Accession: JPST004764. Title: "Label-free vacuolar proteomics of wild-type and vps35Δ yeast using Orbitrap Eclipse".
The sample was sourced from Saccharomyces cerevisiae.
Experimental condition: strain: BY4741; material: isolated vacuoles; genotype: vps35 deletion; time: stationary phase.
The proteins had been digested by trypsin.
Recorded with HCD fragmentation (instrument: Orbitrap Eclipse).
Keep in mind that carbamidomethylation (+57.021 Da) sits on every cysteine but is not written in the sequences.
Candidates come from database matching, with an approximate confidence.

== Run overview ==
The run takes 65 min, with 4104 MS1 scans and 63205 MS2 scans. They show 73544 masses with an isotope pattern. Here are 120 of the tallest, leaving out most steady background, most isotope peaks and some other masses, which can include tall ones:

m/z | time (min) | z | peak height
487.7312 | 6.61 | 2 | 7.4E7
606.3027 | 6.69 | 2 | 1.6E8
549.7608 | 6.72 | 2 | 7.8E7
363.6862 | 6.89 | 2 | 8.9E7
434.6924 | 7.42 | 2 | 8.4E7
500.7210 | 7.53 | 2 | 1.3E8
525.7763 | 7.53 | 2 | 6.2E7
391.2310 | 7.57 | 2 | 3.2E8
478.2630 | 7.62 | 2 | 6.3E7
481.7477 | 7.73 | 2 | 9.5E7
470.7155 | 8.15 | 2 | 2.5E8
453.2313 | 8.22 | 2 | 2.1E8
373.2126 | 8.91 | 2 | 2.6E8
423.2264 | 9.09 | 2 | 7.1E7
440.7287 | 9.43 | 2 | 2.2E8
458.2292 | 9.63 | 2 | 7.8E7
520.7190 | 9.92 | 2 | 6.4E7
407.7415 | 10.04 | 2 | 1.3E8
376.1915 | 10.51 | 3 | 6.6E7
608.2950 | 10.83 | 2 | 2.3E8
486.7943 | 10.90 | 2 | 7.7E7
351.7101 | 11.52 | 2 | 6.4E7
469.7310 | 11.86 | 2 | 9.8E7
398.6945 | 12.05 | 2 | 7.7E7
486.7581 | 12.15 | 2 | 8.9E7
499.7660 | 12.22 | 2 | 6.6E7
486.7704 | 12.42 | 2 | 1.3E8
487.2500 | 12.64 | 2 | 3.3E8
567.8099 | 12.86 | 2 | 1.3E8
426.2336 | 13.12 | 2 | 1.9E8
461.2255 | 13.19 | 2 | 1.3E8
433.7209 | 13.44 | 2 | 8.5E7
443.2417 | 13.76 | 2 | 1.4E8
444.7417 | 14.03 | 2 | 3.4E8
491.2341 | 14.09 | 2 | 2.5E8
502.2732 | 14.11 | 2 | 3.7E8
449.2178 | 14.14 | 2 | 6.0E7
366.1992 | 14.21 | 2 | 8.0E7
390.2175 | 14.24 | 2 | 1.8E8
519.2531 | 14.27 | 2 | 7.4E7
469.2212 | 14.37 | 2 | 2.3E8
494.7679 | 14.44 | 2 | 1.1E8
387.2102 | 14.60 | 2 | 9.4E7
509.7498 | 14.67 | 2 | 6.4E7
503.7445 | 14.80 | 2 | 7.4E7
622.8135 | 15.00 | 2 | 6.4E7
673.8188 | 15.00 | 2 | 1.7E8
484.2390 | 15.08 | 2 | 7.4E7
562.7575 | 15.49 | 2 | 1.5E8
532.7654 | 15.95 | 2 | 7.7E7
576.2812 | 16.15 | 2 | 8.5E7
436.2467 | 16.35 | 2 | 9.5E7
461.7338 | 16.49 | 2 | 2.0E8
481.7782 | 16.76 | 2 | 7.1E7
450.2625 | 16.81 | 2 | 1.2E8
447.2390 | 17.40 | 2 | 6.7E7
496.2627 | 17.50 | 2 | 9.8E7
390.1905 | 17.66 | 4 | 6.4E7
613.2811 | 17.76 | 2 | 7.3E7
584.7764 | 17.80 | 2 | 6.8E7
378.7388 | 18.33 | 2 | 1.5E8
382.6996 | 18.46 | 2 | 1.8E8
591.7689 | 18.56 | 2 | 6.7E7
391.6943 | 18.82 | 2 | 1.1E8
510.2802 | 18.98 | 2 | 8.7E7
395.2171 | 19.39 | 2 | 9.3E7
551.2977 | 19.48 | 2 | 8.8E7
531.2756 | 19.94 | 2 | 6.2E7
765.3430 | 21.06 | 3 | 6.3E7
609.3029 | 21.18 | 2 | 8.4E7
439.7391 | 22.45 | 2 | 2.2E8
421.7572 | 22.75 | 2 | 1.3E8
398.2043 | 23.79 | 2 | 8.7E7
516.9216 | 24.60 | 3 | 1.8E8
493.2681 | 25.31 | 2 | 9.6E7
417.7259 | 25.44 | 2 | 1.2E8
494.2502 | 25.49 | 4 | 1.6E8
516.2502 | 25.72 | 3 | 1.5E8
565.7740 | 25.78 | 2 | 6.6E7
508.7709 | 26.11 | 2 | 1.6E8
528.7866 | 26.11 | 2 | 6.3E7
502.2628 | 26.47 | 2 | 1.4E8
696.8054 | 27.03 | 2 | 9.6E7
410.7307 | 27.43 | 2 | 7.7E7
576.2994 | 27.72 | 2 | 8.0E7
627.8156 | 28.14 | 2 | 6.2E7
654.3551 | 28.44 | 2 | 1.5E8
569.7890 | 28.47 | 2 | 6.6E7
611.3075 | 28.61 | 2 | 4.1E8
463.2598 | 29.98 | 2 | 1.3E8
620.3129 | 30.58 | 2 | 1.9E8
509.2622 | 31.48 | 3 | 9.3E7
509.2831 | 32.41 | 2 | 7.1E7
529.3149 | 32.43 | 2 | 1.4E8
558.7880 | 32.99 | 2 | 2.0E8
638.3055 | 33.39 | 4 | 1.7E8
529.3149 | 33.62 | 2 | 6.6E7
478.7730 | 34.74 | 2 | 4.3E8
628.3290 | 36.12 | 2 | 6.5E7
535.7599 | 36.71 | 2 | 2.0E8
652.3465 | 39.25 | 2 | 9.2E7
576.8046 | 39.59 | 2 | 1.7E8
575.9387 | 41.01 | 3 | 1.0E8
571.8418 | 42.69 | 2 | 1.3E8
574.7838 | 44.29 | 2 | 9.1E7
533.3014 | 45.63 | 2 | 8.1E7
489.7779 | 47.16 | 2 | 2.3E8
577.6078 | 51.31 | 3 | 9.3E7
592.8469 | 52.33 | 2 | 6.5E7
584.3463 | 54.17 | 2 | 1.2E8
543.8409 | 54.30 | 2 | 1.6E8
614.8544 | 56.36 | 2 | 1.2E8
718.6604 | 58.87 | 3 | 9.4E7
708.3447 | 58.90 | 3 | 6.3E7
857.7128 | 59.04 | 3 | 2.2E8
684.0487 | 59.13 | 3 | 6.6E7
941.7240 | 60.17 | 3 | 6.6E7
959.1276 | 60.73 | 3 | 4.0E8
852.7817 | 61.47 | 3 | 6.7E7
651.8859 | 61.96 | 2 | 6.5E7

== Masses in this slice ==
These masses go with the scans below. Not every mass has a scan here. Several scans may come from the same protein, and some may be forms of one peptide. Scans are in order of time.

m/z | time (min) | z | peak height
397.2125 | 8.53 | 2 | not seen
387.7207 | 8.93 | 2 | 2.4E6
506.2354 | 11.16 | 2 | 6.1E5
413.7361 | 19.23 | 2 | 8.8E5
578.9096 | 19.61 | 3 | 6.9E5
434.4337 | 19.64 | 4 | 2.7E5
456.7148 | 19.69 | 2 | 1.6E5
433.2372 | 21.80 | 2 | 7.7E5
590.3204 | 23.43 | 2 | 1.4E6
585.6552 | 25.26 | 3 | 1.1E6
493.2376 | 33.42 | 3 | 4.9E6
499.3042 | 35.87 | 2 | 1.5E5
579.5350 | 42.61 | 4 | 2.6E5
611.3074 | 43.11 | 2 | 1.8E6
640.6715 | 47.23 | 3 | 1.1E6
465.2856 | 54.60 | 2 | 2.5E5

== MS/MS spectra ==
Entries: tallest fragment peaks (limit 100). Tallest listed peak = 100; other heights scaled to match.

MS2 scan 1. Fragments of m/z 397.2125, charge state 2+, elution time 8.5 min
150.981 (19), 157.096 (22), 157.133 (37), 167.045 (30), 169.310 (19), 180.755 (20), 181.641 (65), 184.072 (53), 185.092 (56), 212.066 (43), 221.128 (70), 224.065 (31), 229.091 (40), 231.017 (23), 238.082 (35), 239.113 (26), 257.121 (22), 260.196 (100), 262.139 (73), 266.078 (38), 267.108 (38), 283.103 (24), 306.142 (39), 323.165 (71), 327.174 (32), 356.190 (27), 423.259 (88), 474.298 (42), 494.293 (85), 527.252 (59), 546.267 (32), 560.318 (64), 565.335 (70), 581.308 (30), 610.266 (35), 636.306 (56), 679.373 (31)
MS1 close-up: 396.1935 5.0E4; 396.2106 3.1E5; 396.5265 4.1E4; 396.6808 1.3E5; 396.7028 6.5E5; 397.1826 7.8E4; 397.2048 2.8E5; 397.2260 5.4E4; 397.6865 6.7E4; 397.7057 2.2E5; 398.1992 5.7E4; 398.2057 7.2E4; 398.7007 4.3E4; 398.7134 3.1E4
Sequence: NNAAYLK (very high)
Protein: Protein transport protein DSL1 (DSL1, P53847)
Explained peaks: 212.066 is b2-NH3+ | 229.091 is b2+ | 257.121 is int(NAA) | 260.196 is y2+ | 283.103 is b3-NH3+ | 306.142 is int(AAY) | 423.259 is y3+ | 494.293 is y4+ | 565.335 is y5+ | 679.373 is y6+

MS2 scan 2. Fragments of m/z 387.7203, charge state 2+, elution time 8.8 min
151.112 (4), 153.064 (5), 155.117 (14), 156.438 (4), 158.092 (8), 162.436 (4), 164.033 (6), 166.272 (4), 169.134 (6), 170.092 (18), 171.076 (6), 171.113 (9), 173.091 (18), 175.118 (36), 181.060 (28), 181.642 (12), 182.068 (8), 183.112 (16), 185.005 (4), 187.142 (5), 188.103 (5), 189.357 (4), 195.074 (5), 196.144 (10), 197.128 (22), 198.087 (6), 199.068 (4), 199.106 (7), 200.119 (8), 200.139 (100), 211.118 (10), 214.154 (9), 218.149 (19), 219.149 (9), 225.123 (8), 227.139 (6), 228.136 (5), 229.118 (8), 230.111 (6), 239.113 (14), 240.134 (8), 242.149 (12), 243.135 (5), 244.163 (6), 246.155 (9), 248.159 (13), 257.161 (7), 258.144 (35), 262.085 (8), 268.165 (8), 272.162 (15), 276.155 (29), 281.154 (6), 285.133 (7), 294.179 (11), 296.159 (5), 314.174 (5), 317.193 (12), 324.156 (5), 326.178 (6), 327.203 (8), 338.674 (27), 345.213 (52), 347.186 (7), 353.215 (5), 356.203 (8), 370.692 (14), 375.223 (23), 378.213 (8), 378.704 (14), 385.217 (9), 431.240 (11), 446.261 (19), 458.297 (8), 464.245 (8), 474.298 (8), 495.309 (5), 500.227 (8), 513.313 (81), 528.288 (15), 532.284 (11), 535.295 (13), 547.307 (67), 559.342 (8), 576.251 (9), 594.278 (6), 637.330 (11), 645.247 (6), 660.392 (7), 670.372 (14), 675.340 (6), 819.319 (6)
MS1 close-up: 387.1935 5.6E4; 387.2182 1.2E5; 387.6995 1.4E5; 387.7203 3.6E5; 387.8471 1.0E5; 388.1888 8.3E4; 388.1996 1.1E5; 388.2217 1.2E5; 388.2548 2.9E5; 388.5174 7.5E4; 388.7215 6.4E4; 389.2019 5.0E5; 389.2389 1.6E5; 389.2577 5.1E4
Sequence: NITAVEK (high)
Protein: Succinate dehydrogenase [ubiquinone] flavoprotein subunit, mitochondrial (SDH1, Q00711)
Explained peaks: 200.139 is a2+ | 228.136 is b2+ | 258.144 is y2-H2O+ | 272.162 is int(TAV) | 276.155 is y2+ | 375.223 is y3+ | 446.261 is y4+ | 547.307 is y5+ | 660.392 is y6+

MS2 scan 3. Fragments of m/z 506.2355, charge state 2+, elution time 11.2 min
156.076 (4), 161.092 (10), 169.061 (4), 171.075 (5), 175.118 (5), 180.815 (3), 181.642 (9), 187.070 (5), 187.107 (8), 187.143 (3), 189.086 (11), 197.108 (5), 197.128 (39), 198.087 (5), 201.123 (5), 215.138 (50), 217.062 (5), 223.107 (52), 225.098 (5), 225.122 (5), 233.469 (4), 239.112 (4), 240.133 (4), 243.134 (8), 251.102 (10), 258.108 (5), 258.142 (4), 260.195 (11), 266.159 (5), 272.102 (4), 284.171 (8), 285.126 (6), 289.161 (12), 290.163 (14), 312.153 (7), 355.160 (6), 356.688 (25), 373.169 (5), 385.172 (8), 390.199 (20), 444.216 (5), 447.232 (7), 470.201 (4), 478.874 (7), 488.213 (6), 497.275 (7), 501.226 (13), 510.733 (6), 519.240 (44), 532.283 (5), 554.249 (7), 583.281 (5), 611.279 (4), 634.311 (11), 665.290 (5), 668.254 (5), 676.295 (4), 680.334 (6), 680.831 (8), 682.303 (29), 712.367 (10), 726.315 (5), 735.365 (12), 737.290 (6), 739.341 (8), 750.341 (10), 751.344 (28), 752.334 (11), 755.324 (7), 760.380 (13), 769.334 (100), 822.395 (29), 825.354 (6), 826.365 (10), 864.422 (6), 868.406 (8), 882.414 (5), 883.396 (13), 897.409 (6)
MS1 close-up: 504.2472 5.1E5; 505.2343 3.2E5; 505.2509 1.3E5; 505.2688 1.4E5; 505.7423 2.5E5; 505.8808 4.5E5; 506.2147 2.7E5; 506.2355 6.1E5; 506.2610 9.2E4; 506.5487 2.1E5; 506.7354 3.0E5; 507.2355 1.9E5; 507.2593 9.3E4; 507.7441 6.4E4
Sequence: EISYENEK (high)
Protein: Protein transport protein DSL1 (DSL1, P53847)
Explained peaks: 215.138 is a2+ | 225.122 is b2-H2O+ | 243.134 is b2+ | 258.142 is y2-H2O+ | 312.153 is b3-H2O+ | 373.169 is y3-NH3+ | 385.172 is y6++ | 390.199 is y3+ | 501.226 is y4-H2O+ | 519.240 is y4+ | 682.303 is y5+ | 769.334 is y6+ | 882.414 is y7+

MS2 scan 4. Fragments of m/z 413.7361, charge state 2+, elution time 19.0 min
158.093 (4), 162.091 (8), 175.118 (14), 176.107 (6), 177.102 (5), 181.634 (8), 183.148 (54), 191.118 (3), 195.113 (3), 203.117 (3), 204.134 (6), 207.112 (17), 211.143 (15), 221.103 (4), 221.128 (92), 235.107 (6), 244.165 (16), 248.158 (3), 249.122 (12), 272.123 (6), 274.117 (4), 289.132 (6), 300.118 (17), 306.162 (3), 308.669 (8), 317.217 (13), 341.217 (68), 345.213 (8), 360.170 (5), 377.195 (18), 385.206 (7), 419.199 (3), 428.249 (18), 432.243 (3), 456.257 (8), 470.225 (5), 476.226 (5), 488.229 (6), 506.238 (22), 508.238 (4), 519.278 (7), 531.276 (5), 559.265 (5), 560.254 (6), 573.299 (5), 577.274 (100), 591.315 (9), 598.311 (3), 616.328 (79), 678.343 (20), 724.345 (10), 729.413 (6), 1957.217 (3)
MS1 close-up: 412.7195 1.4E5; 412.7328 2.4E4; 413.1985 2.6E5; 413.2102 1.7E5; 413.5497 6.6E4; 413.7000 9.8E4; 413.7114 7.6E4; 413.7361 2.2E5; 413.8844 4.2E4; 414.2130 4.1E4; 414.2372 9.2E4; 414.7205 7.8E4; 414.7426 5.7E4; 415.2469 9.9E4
Sequence: PLPSDLGK (very high)
Protein: Succinate dehydrogenase [ubiquinone] flavoprotein subunit, mitochondrial (SDH1, Q00711)
Explained peaks: 183.148 is a2+ | 204.134 is y2+ | 211.143 is b2+ | 300.118 is int(PSD) | 308.669 is y6++ | 317.217 is y3+ | 432.243 is y4+ | 470.225 is int(PSDLG) | 519.278 is y5+ | 598.311 is y6-H2O+ | 616.328 is y6+ | 729.413 is y7+

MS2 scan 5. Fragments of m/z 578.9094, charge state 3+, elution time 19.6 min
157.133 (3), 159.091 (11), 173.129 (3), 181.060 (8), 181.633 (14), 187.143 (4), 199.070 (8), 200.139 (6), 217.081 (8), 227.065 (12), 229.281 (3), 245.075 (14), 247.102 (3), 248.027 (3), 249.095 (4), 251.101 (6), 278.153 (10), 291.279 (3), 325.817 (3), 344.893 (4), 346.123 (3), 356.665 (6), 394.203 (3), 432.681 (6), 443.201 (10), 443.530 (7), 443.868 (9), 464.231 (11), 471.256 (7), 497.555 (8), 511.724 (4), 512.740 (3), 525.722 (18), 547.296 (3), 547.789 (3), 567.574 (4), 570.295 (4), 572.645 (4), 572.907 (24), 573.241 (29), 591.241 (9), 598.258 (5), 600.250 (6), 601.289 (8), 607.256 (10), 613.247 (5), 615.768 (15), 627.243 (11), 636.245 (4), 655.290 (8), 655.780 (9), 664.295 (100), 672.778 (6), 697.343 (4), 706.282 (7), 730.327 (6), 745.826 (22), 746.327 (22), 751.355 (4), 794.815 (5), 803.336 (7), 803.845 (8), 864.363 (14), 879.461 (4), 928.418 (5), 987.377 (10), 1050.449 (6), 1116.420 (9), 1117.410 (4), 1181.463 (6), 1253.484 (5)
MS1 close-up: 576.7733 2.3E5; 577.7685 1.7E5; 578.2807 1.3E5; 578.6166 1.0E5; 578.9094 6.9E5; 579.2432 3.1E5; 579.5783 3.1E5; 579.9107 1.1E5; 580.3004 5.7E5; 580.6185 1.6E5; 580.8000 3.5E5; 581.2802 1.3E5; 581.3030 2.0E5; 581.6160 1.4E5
Sequence: EDYPNRDDEHWMK (very high)
Protein: Succinate dehydrogenase [ubiquinone] flavoprotein subunit, mitochondrial (SDH1, Q00711)
Explained peaks: 159.091 is immonium W | 217.081 is a2+ | 227.065 is b2-H2O+ | 245.075 is b2+ | 278.153 is y2+ | 356.665 is y5-H2O++ | 443.201 is y10+++ | 464.231 is y3+ | 497.555 is y11+++ | 572.907 is prec-H2O+++ | 573.241 is prec-NH3+++ | 598.258 is int(PNRDD) | 601.289 is y4+ | 607.256 is y9-NH3++ | 615.768 is y9++ | 627.243 is b10-H2O++ | 636.245 is b10++ | 655.290 is y10-H2O++ | 655.780 is y10-NH3++ | 664.295 is y10++ | 730.327 is y5+ | 745.826 is y11++ | 746.327 is y11++ iso1 | 794.815 is b12++ | 803.336 is y12++ | 803.845 is y12++ iso1 | 987.377 is b8-H2O+ | 1116.420 is b9-H2O+ | 1117.410 is b9-NH3+ | 1253.484 is b10-H2O+

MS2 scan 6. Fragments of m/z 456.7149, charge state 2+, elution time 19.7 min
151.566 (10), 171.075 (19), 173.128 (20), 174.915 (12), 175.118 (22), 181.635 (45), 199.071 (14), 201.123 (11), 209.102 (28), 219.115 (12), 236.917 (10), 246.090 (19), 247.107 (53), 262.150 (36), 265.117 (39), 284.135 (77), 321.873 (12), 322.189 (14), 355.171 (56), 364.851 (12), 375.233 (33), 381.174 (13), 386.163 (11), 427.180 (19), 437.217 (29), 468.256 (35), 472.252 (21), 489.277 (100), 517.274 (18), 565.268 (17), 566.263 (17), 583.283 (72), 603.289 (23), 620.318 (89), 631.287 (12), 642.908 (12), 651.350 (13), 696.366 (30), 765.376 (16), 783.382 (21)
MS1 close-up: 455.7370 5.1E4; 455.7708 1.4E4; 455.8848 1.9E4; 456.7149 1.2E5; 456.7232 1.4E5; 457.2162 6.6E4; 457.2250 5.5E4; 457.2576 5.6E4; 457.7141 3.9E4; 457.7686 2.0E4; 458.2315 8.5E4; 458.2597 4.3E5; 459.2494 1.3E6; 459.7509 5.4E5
Sequence: EYMNLSR (very high)
Protein: Protein transport protein DSL1 (DSL1, P53847)
Explained peaks: 175.118 is y1+ | 262.150 is y2+ | 265.117 is a2+ | 375.233 is y3+ | 472.252 is y4-NH3+ | 489.277 is y4+ | 603.289 is y5-NH3+ | 620.318 is y5+ | 765.376 is y6-H2O+ | 783.382 is y6+

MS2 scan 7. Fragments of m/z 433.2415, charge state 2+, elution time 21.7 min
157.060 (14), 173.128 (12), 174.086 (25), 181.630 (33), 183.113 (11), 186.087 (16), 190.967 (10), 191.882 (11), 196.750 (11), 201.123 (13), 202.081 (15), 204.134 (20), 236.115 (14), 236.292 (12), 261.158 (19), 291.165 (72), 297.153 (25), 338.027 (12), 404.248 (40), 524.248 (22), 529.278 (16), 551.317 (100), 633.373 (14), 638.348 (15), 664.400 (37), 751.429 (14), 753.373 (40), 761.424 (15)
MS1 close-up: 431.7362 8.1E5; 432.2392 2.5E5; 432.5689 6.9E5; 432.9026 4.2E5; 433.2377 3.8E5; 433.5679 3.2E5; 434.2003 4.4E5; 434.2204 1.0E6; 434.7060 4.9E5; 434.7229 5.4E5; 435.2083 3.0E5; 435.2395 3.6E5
Sequence: NSIFISGK (very high)
Protein: Protein transport protein DSL1 (DSL1, P53847)
Explained peaks: 173.128 is int(SI-CO) | 174.086 is a2+ | 183.113 is int(SI-H2O) | 201.123 is int(SI) | 202.081 is b2+ | 204.134 is y2+ | 261.158 is int(IF) | 291.165 is y3+ | 297.153 is b3-H2O+ | 404.248 is y4+ | 551.317 is y5+ | 664.400 is y6+ | 751.429 is y7+

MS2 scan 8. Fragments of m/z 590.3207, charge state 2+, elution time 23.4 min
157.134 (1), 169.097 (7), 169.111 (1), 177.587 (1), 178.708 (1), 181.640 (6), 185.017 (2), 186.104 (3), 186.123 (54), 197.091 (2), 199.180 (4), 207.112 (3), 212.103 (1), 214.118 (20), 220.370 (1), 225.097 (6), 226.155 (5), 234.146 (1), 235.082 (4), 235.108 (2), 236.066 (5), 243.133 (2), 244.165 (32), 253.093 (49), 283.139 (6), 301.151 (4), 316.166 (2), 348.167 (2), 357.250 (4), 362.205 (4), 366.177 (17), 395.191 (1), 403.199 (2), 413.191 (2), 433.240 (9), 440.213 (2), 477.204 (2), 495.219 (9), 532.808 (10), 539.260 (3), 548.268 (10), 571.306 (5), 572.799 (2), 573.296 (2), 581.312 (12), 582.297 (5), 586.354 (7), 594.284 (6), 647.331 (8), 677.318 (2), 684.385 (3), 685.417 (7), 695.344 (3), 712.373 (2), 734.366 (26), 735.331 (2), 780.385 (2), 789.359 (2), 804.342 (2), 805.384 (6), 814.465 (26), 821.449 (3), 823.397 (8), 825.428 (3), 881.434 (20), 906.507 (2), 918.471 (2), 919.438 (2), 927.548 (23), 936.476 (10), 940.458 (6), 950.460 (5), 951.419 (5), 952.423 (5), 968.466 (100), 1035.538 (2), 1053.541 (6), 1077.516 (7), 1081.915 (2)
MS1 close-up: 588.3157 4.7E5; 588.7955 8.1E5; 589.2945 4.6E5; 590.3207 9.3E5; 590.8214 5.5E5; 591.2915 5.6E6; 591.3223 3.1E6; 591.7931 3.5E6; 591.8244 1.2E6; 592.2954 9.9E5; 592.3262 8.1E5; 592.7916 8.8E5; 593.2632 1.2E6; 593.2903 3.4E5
Sequence: DHIEVTQLPK (very high)
Protein: Protein transport protein DSL1 (DSL1, P53847)
Explained peaks: 225.097 is a2+ | 226.155 is y2-H2O+ | 235.082 is b2-H2O+ | 244.165 is y2+ | 253.093 is b2+ | 348.167 is b6++ | 357.250 is y3+ | 366.177 is b3+ | 403.199 is b7-H2O++ | 477.204 is b4-H2O+ | 495.219 is b4+ | 532.808 is y9++ | 581.312 is prec-H2O++ | 586.354 is y5+ | 594.284 is b5+ | 677.318 is b6-H2O+ | 685.417 is y6+ | 805.384 is b7-H2O+ | 814.465 is y7+ | 823.397 is b7+ | 918.471 is b8-H2O+ | 927.548 is y8+ | 936.476 is b8+
Looks chimeric with: NVSFSVDAQSK, charge 2, m/z 591.29; its peaks: 214.118 is b2+ | 234.146 is y2+ | 301.151 is b3+ | 362.205 is y3+ | 433.240 is y4+ | 548.268 is y5+ | 647.331 is y6+ | 734.366 is y7+ | 881.434 is y8+ | 968.466 is y9+

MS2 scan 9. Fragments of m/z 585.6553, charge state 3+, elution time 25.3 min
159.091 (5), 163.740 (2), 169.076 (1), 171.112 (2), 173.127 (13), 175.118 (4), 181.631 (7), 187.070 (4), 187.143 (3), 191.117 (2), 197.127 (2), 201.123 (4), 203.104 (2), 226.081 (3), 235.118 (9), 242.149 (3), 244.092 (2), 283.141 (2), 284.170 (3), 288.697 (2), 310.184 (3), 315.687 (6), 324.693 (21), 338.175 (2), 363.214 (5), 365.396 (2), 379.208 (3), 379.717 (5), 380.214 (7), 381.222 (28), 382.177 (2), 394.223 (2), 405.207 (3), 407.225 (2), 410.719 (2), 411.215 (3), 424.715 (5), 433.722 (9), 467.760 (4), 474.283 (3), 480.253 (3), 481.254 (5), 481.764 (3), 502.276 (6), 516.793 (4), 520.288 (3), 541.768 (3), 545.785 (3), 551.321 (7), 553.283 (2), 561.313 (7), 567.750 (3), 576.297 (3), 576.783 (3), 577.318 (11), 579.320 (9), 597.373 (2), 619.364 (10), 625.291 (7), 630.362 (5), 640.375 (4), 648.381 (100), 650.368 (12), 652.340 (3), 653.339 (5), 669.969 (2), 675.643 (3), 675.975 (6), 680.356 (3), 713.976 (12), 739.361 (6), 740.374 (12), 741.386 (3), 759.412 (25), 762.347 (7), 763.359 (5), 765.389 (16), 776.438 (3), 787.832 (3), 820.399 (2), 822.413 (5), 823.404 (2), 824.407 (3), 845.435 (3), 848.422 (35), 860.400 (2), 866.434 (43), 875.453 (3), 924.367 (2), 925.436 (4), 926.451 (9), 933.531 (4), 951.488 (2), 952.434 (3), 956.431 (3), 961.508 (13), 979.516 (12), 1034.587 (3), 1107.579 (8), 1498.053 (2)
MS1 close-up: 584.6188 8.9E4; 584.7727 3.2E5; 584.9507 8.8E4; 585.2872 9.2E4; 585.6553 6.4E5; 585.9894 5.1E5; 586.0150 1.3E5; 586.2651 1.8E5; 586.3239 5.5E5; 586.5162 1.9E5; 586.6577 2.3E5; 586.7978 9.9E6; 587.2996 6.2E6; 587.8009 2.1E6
Sequence: AVAHTVADTLQPGLPHK (very high)
Protein: Succinate dehydrogenase [ubiquinone] flavoprotein subunit, mitochondrial (SDH1, Q00711)
Explained peaks: 171.112 is b2+ | 173.127 is int(TV-CO) | 187.070 is int(AD) | 191.117 is y3++ | 201.123 is int(TV) | 235.118 is int(PH) | 242.149 is b3+ | 283.141 is int(QPG) | 284.170 is y2+ | 324.693 is y6++ | 363.214 is y3-H2O+ | 379.208 is b4+ | 380.214 is y7-NH3++ | 381.222 is y3+ | 424.715 is b9-H2O++ | 433.722 is b9++ | 480.253 is b5+ | 481.254 is b10-H2O++ | 502.276 is int(PGLPH) | 545.785 is b11-NH3++ | 551.321 is y5+ | 561.313 is b6-H2O+ | 579.320 is b6+ | 648.381 is y6+ | 650.368 is b7+ | 680.356 is y13-NH3++ | 759.412 is y7-NH3+ | 765.389 is b8+ | 776.438 is y7+ | 848.422 is b9-H2O+ | 866.434 is b9+ | 961.508 is b10-H2O+ | 979.516 is b10+ | 1107.579 is b11+

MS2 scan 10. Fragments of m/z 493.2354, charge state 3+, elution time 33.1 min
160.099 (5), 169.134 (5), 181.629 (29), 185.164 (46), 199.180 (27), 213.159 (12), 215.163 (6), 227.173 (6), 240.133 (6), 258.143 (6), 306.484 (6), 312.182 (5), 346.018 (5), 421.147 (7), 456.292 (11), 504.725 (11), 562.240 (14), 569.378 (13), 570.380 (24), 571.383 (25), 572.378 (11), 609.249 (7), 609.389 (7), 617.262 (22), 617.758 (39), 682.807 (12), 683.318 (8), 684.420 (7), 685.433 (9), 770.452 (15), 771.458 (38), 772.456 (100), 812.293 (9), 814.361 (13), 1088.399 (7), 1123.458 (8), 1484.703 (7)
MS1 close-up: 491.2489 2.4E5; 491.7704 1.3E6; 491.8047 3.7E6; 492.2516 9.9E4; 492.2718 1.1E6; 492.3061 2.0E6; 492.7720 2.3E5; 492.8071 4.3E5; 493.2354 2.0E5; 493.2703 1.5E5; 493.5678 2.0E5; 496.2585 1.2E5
Sequence: LLQDGHFDEFEK (high)
Protein: ATP-dependent RNA helicase MAK5 (MAK5, P38112)
Explained peaks: 199.180 is a2+ | 227.173 is b2+ | 258.143 is y2-H2O+ | 504.725 is y8++ | 562.240 is y9++ | 617.262 is y10-H2O++ | 617.758 is y10-NH3++ | 682.807 is y11++ | 814.361 is y6+ | 1123.458 is y9+

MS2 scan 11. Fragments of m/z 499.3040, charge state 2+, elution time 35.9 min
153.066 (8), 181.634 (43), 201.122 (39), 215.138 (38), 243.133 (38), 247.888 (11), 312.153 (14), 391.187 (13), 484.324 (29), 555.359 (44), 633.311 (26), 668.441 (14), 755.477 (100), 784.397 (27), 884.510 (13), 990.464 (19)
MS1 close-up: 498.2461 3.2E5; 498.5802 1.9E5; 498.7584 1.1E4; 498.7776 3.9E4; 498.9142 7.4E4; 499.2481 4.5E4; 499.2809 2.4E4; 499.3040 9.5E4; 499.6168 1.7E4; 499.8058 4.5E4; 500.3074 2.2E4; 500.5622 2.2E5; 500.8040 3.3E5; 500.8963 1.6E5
Sequence: LESIAPLVR (very high)
Protein: Helicase SWR1 (SWR1, Q05471)
Explained peaks: 201.122 is int(SI) | 215.138 is a2+ | 243.133 is b2+ | 312.153 is b3-H2O+ | 484.324 is y4+ | 555.359 is y5+ | 668.441 is y6+ | 755.477 is y7+ | 884.510 is y8+

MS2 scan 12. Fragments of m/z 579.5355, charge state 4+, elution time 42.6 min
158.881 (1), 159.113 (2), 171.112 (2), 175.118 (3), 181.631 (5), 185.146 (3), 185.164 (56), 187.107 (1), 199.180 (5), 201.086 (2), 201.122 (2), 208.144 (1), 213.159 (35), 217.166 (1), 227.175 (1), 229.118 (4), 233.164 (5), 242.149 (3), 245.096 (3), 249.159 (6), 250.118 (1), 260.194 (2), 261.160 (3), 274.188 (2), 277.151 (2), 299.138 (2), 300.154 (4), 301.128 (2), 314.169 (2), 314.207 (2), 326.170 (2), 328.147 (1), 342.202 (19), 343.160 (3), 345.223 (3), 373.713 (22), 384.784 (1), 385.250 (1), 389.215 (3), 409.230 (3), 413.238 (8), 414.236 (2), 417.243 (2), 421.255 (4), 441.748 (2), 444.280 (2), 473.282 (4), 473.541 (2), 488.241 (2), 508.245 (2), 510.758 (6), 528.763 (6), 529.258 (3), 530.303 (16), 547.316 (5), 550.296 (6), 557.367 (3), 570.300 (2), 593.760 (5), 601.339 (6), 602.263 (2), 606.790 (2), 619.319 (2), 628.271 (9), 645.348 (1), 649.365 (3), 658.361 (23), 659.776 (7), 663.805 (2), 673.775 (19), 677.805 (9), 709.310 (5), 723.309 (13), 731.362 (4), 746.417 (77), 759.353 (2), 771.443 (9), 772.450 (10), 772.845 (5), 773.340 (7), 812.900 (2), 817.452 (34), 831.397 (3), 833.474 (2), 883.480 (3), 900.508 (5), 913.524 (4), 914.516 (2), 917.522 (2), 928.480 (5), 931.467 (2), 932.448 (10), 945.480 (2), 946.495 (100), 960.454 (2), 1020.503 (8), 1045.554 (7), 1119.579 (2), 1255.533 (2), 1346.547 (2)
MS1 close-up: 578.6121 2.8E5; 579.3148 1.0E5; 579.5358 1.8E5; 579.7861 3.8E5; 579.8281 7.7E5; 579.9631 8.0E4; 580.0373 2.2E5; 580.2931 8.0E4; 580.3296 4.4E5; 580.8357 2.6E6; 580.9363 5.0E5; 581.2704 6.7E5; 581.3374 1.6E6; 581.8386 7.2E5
Sequence: YHIIDHEYDCVVIGAGGAGLR (very high)
Protein: Succinate dehydrogenase [ubiquinone] flavoprotein subunit, mitochondrial (SDH1, Q00711)
Explained peaks: 175.118 is y1+ | 301.128 is b2+ | 345.223 is y3+ | 473.282 is y5+ | 530.303 is y6+ | 593.760 is b9++ | 601.339 is y7+ | 658.361 is y8+ | 673.775 is b10++ | 723.309 is b11++ | 771.443 is y9+ | 772.845 is b12++ | 773.340 is b12++ iso1 | 1346.547 is b10+

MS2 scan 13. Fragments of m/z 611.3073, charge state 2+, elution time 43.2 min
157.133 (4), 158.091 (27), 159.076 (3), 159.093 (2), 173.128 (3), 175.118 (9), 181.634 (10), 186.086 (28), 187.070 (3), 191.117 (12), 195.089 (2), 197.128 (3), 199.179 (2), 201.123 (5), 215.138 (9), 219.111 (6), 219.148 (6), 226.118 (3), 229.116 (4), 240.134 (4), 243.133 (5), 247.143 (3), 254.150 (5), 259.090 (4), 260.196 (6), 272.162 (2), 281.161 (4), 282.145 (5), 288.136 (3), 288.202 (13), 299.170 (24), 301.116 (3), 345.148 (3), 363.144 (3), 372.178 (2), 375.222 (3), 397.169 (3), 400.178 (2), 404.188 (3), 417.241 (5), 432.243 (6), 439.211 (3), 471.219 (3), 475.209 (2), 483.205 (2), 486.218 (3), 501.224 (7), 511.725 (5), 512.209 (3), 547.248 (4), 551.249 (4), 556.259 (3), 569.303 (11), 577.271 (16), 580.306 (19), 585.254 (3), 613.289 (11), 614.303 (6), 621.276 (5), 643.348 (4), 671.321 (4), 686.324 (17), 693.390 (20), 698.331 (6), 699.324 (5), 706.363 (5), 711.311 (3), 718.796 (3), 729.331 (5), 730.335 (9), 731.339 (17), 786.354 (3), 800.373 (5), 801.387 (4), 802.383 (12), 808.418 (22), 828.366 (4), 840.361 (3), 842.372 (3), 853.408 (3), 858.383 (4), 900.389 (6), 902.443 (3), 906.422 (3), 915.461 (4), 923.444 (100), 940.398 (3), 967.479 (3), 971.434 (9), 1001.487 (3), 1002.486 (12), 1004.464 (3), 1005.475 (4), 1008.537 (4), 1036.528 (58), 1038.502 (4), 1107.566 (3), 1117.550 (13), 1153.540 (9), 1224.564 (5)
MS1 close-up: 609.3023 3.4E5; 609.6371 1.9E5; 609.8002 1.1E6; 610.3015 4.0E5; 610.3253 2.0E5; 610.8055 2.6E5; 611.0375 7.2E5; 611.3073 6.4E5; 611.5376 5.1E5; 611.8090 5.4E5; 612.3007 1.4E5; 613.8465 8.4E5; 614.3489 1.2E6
Sequence: NAIDDIYEIR (very high)
Protein: Protein transport protein DSL1 (DSL1, P53847)
Explained peaks: 158.091 is a2+ | 159.093 is a2+ iso1 | 175.118 is y1+ | 186.086 is b2+ | 201.123 is int(ID-CO) | 215.138 is int(EI-CO) | 229.116 is int(ID) | 243.133 is int(EI) | 281.161 is b3-H2O+ | 282.145 is b3-NH3+ | 288.202 is y2+ | 299.170 is b3+ | 397.169 is b4-NH3+ | 417.241 is y3+ | 580.306 is y4+ | 693.390 is y5+ | 808.418 is y6+ | 906.422 is y7-NH3+ | 923.444 is y7+ | 1036.528 is y8+ | 1107.566 is y9+

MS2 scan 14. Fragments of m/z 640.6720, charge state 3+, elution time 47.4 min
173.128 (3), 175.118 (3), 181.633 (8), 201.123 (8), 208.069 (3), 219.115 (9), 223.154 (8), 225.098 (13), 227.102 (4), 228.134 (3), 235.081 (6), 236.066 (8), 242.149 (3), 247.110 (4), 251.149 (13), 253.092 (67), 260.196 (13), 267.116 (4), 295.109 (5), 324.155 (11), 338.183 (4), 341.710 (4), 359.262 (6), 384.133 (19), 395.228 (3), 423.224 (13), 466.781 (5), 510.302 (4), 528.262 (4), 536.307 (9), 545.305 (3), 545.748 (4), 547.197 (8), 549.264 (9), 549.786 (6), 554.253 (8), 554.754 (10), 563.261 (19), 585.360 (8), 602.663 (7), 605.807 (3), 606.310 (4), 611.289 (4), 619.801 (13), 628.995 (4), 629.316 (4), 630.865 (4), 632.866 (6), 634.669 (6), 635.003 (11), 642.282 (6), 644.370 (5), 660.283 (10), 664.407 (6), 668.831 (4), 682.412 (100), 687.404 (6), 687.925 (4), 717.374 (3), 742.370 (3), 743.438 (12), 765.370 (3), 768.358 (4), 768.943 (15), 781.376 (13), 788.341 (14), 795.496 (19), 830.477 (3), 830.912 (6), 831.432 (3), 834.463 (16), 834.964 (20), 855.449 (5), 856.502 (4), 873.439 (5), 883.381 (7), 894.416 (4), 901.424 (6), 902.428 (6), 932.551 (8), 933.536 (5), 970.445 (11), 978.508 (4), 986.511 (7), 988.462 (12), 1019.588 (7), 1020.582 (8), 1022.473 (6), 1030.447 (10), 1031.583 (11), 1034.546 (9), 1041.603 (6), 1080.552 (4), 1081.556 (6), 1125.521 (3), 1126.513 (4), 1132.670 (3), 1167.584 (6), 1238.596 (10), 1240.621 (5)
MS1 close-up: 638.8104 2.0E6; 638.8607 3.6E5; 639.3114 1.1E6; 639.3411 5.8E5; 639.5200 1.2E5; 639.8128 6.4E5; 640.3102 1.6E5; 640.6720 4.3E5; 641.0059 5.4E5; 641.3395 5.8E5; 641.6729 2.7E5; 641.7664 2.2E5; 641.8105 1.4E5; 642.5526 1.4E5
Sequence: DHMYLQLSHLPPEVLK (very high)
Protein: Succinate dehydrogenase [ubiquinone] flavoprotein subunit, mitochondrial (SDH1, Q00711)
Explained peaks: 173.128 is int(LS-CO) | 201.123 is int(LS) | 223.154 is int(HL-CO) | 225.098 is a2+ | 227.102 is int(PE) | 235.081 is b2-H2O+ | 242.149 is int(LQ) | 251.149 is int(HL) | 253.092 is b2+ | 260.196 is y2+ | 267.116 is int(MY-CO) | 295.109 is int(MY) | 324.155 is int(PPE) | 338.183 is int(LSH) | 341.710 is y6++ | 359.262 is y3+ | 384.133 is b3+ | 423.224 is int(PPEV) | 466.781 is y8++ | 510.302 is y9++ | 536.307 is int(PPEVL) | 547.197 is b4+ | 554.253 is b9-H2O++ | 554.754 is b9-H2O++ iso1 | 563.261 is b9++ | 585.360 is y5+ | 611.289 is b10-NH3++ | 619.801 is b10++ | 630.865 is y11++ | 634.669 is prec-H2O+++ | 635.003 is prec-NH3+++ | 660.283 is b5+ | 664.407 is y6-H2O+ | 682.412 is y6+ | 687.404 is y12++ | 768.943 is y13++ | 781.376 is b13++ | 788.341 is b6+ | 795.496 is y7+ | 830.912 is b14++ | 834.463 is y14++ | 834.964 is y14++ iso1 | 901.424 is b7+ | 902.428 is b7+ iso1 | 932.551 is y8+ | 970.445 is b8-H2O+ | 988.462 is b8+ | 1019.588 is y9+ | 1020.582 is y9+ iso1 | 1125.521 is b9+ | 1132.670 is y10+ | 1238.596 is b10+

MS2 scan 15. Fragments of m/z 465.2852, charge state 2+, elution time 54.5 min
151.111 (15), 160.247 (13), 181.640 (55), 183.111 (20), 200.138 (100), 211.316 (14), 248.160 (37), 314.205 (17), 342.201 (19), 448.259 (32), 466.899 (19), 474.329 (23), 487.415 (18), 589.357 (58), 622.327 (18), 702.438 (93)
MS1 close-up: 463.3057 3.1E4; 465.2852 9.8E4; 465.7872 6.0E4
Sequence: NLIDLLTK (very high)
Protein: Helicase SWR1 (SWR1, Q05471)
Explained peaks: 200.138 is a2+ | 248.160 is y2+ | 342.201 is int(LID) | 474.329 is y4+ | 589.357 is y5+ | 702.438 is y6+

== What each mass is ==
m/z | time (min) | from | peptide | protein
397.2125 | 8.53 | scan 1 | NNAAYLK | DSL1
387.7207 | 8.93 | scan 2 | NITAVEK | SDH1
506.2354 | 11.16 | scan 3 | EISYENEK | DSL1
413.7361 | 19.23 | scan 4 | PLPSDLGK | SDH1
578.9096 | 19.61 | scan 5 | EDYPNRDDEHWMK | SDH1
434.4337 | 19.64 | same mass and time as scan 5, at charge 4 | EDYPNRDDEHWMK | SDH1
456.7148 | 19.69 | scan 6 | EYMNLSR | DSL1
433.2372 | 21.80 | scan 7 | NSIFISGK | DSL1
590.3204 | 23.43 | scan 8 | DHIEVTQLPK | DSL1
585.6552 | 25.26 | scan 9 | AVAHTVADTLQPGLPHK | SDH1
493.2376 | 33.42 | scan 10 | LLQDGHFDEFEK | MAK5
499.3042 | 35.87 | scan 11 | LESIAPLVR | SWR1
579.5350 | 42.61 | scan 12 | YHIIDHEYDCVVIGAGGAGLR | SDH1
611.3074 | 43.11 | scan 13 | NAIDDIYEIR | DSL1
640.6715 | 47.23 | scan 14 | DHMYLQLSHLPPEVLK | SDH1
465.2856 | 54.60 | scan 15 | NLIDLLTK | SWR1

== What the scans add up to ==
- Scans 1, 3, 6, 7, 8 and 13: 6 peptides of Protein transport protein DSL1 (DSL1, P53847). These scans cover residues 93-99, 202-208, 215-230, 488-497 and 739-748 of its 754 residues.
- Scans 2, 4, 5, 9, 12 and 14: 6 peptides of Succinate dehydrogenase [ubiquinone] flavoprotein subunit, mitochondrial (SDH1, Q00711). These scans cover residues 46-66, 353-368, 459-483, 531-537 and 588-600 of its 640 residues.
- Scans 11 and 15: 2 peptides of Helicase SWR1 (SWR1, Q05471). These scans cover residues 117-125 and 1139-1146 of its 1514 residues.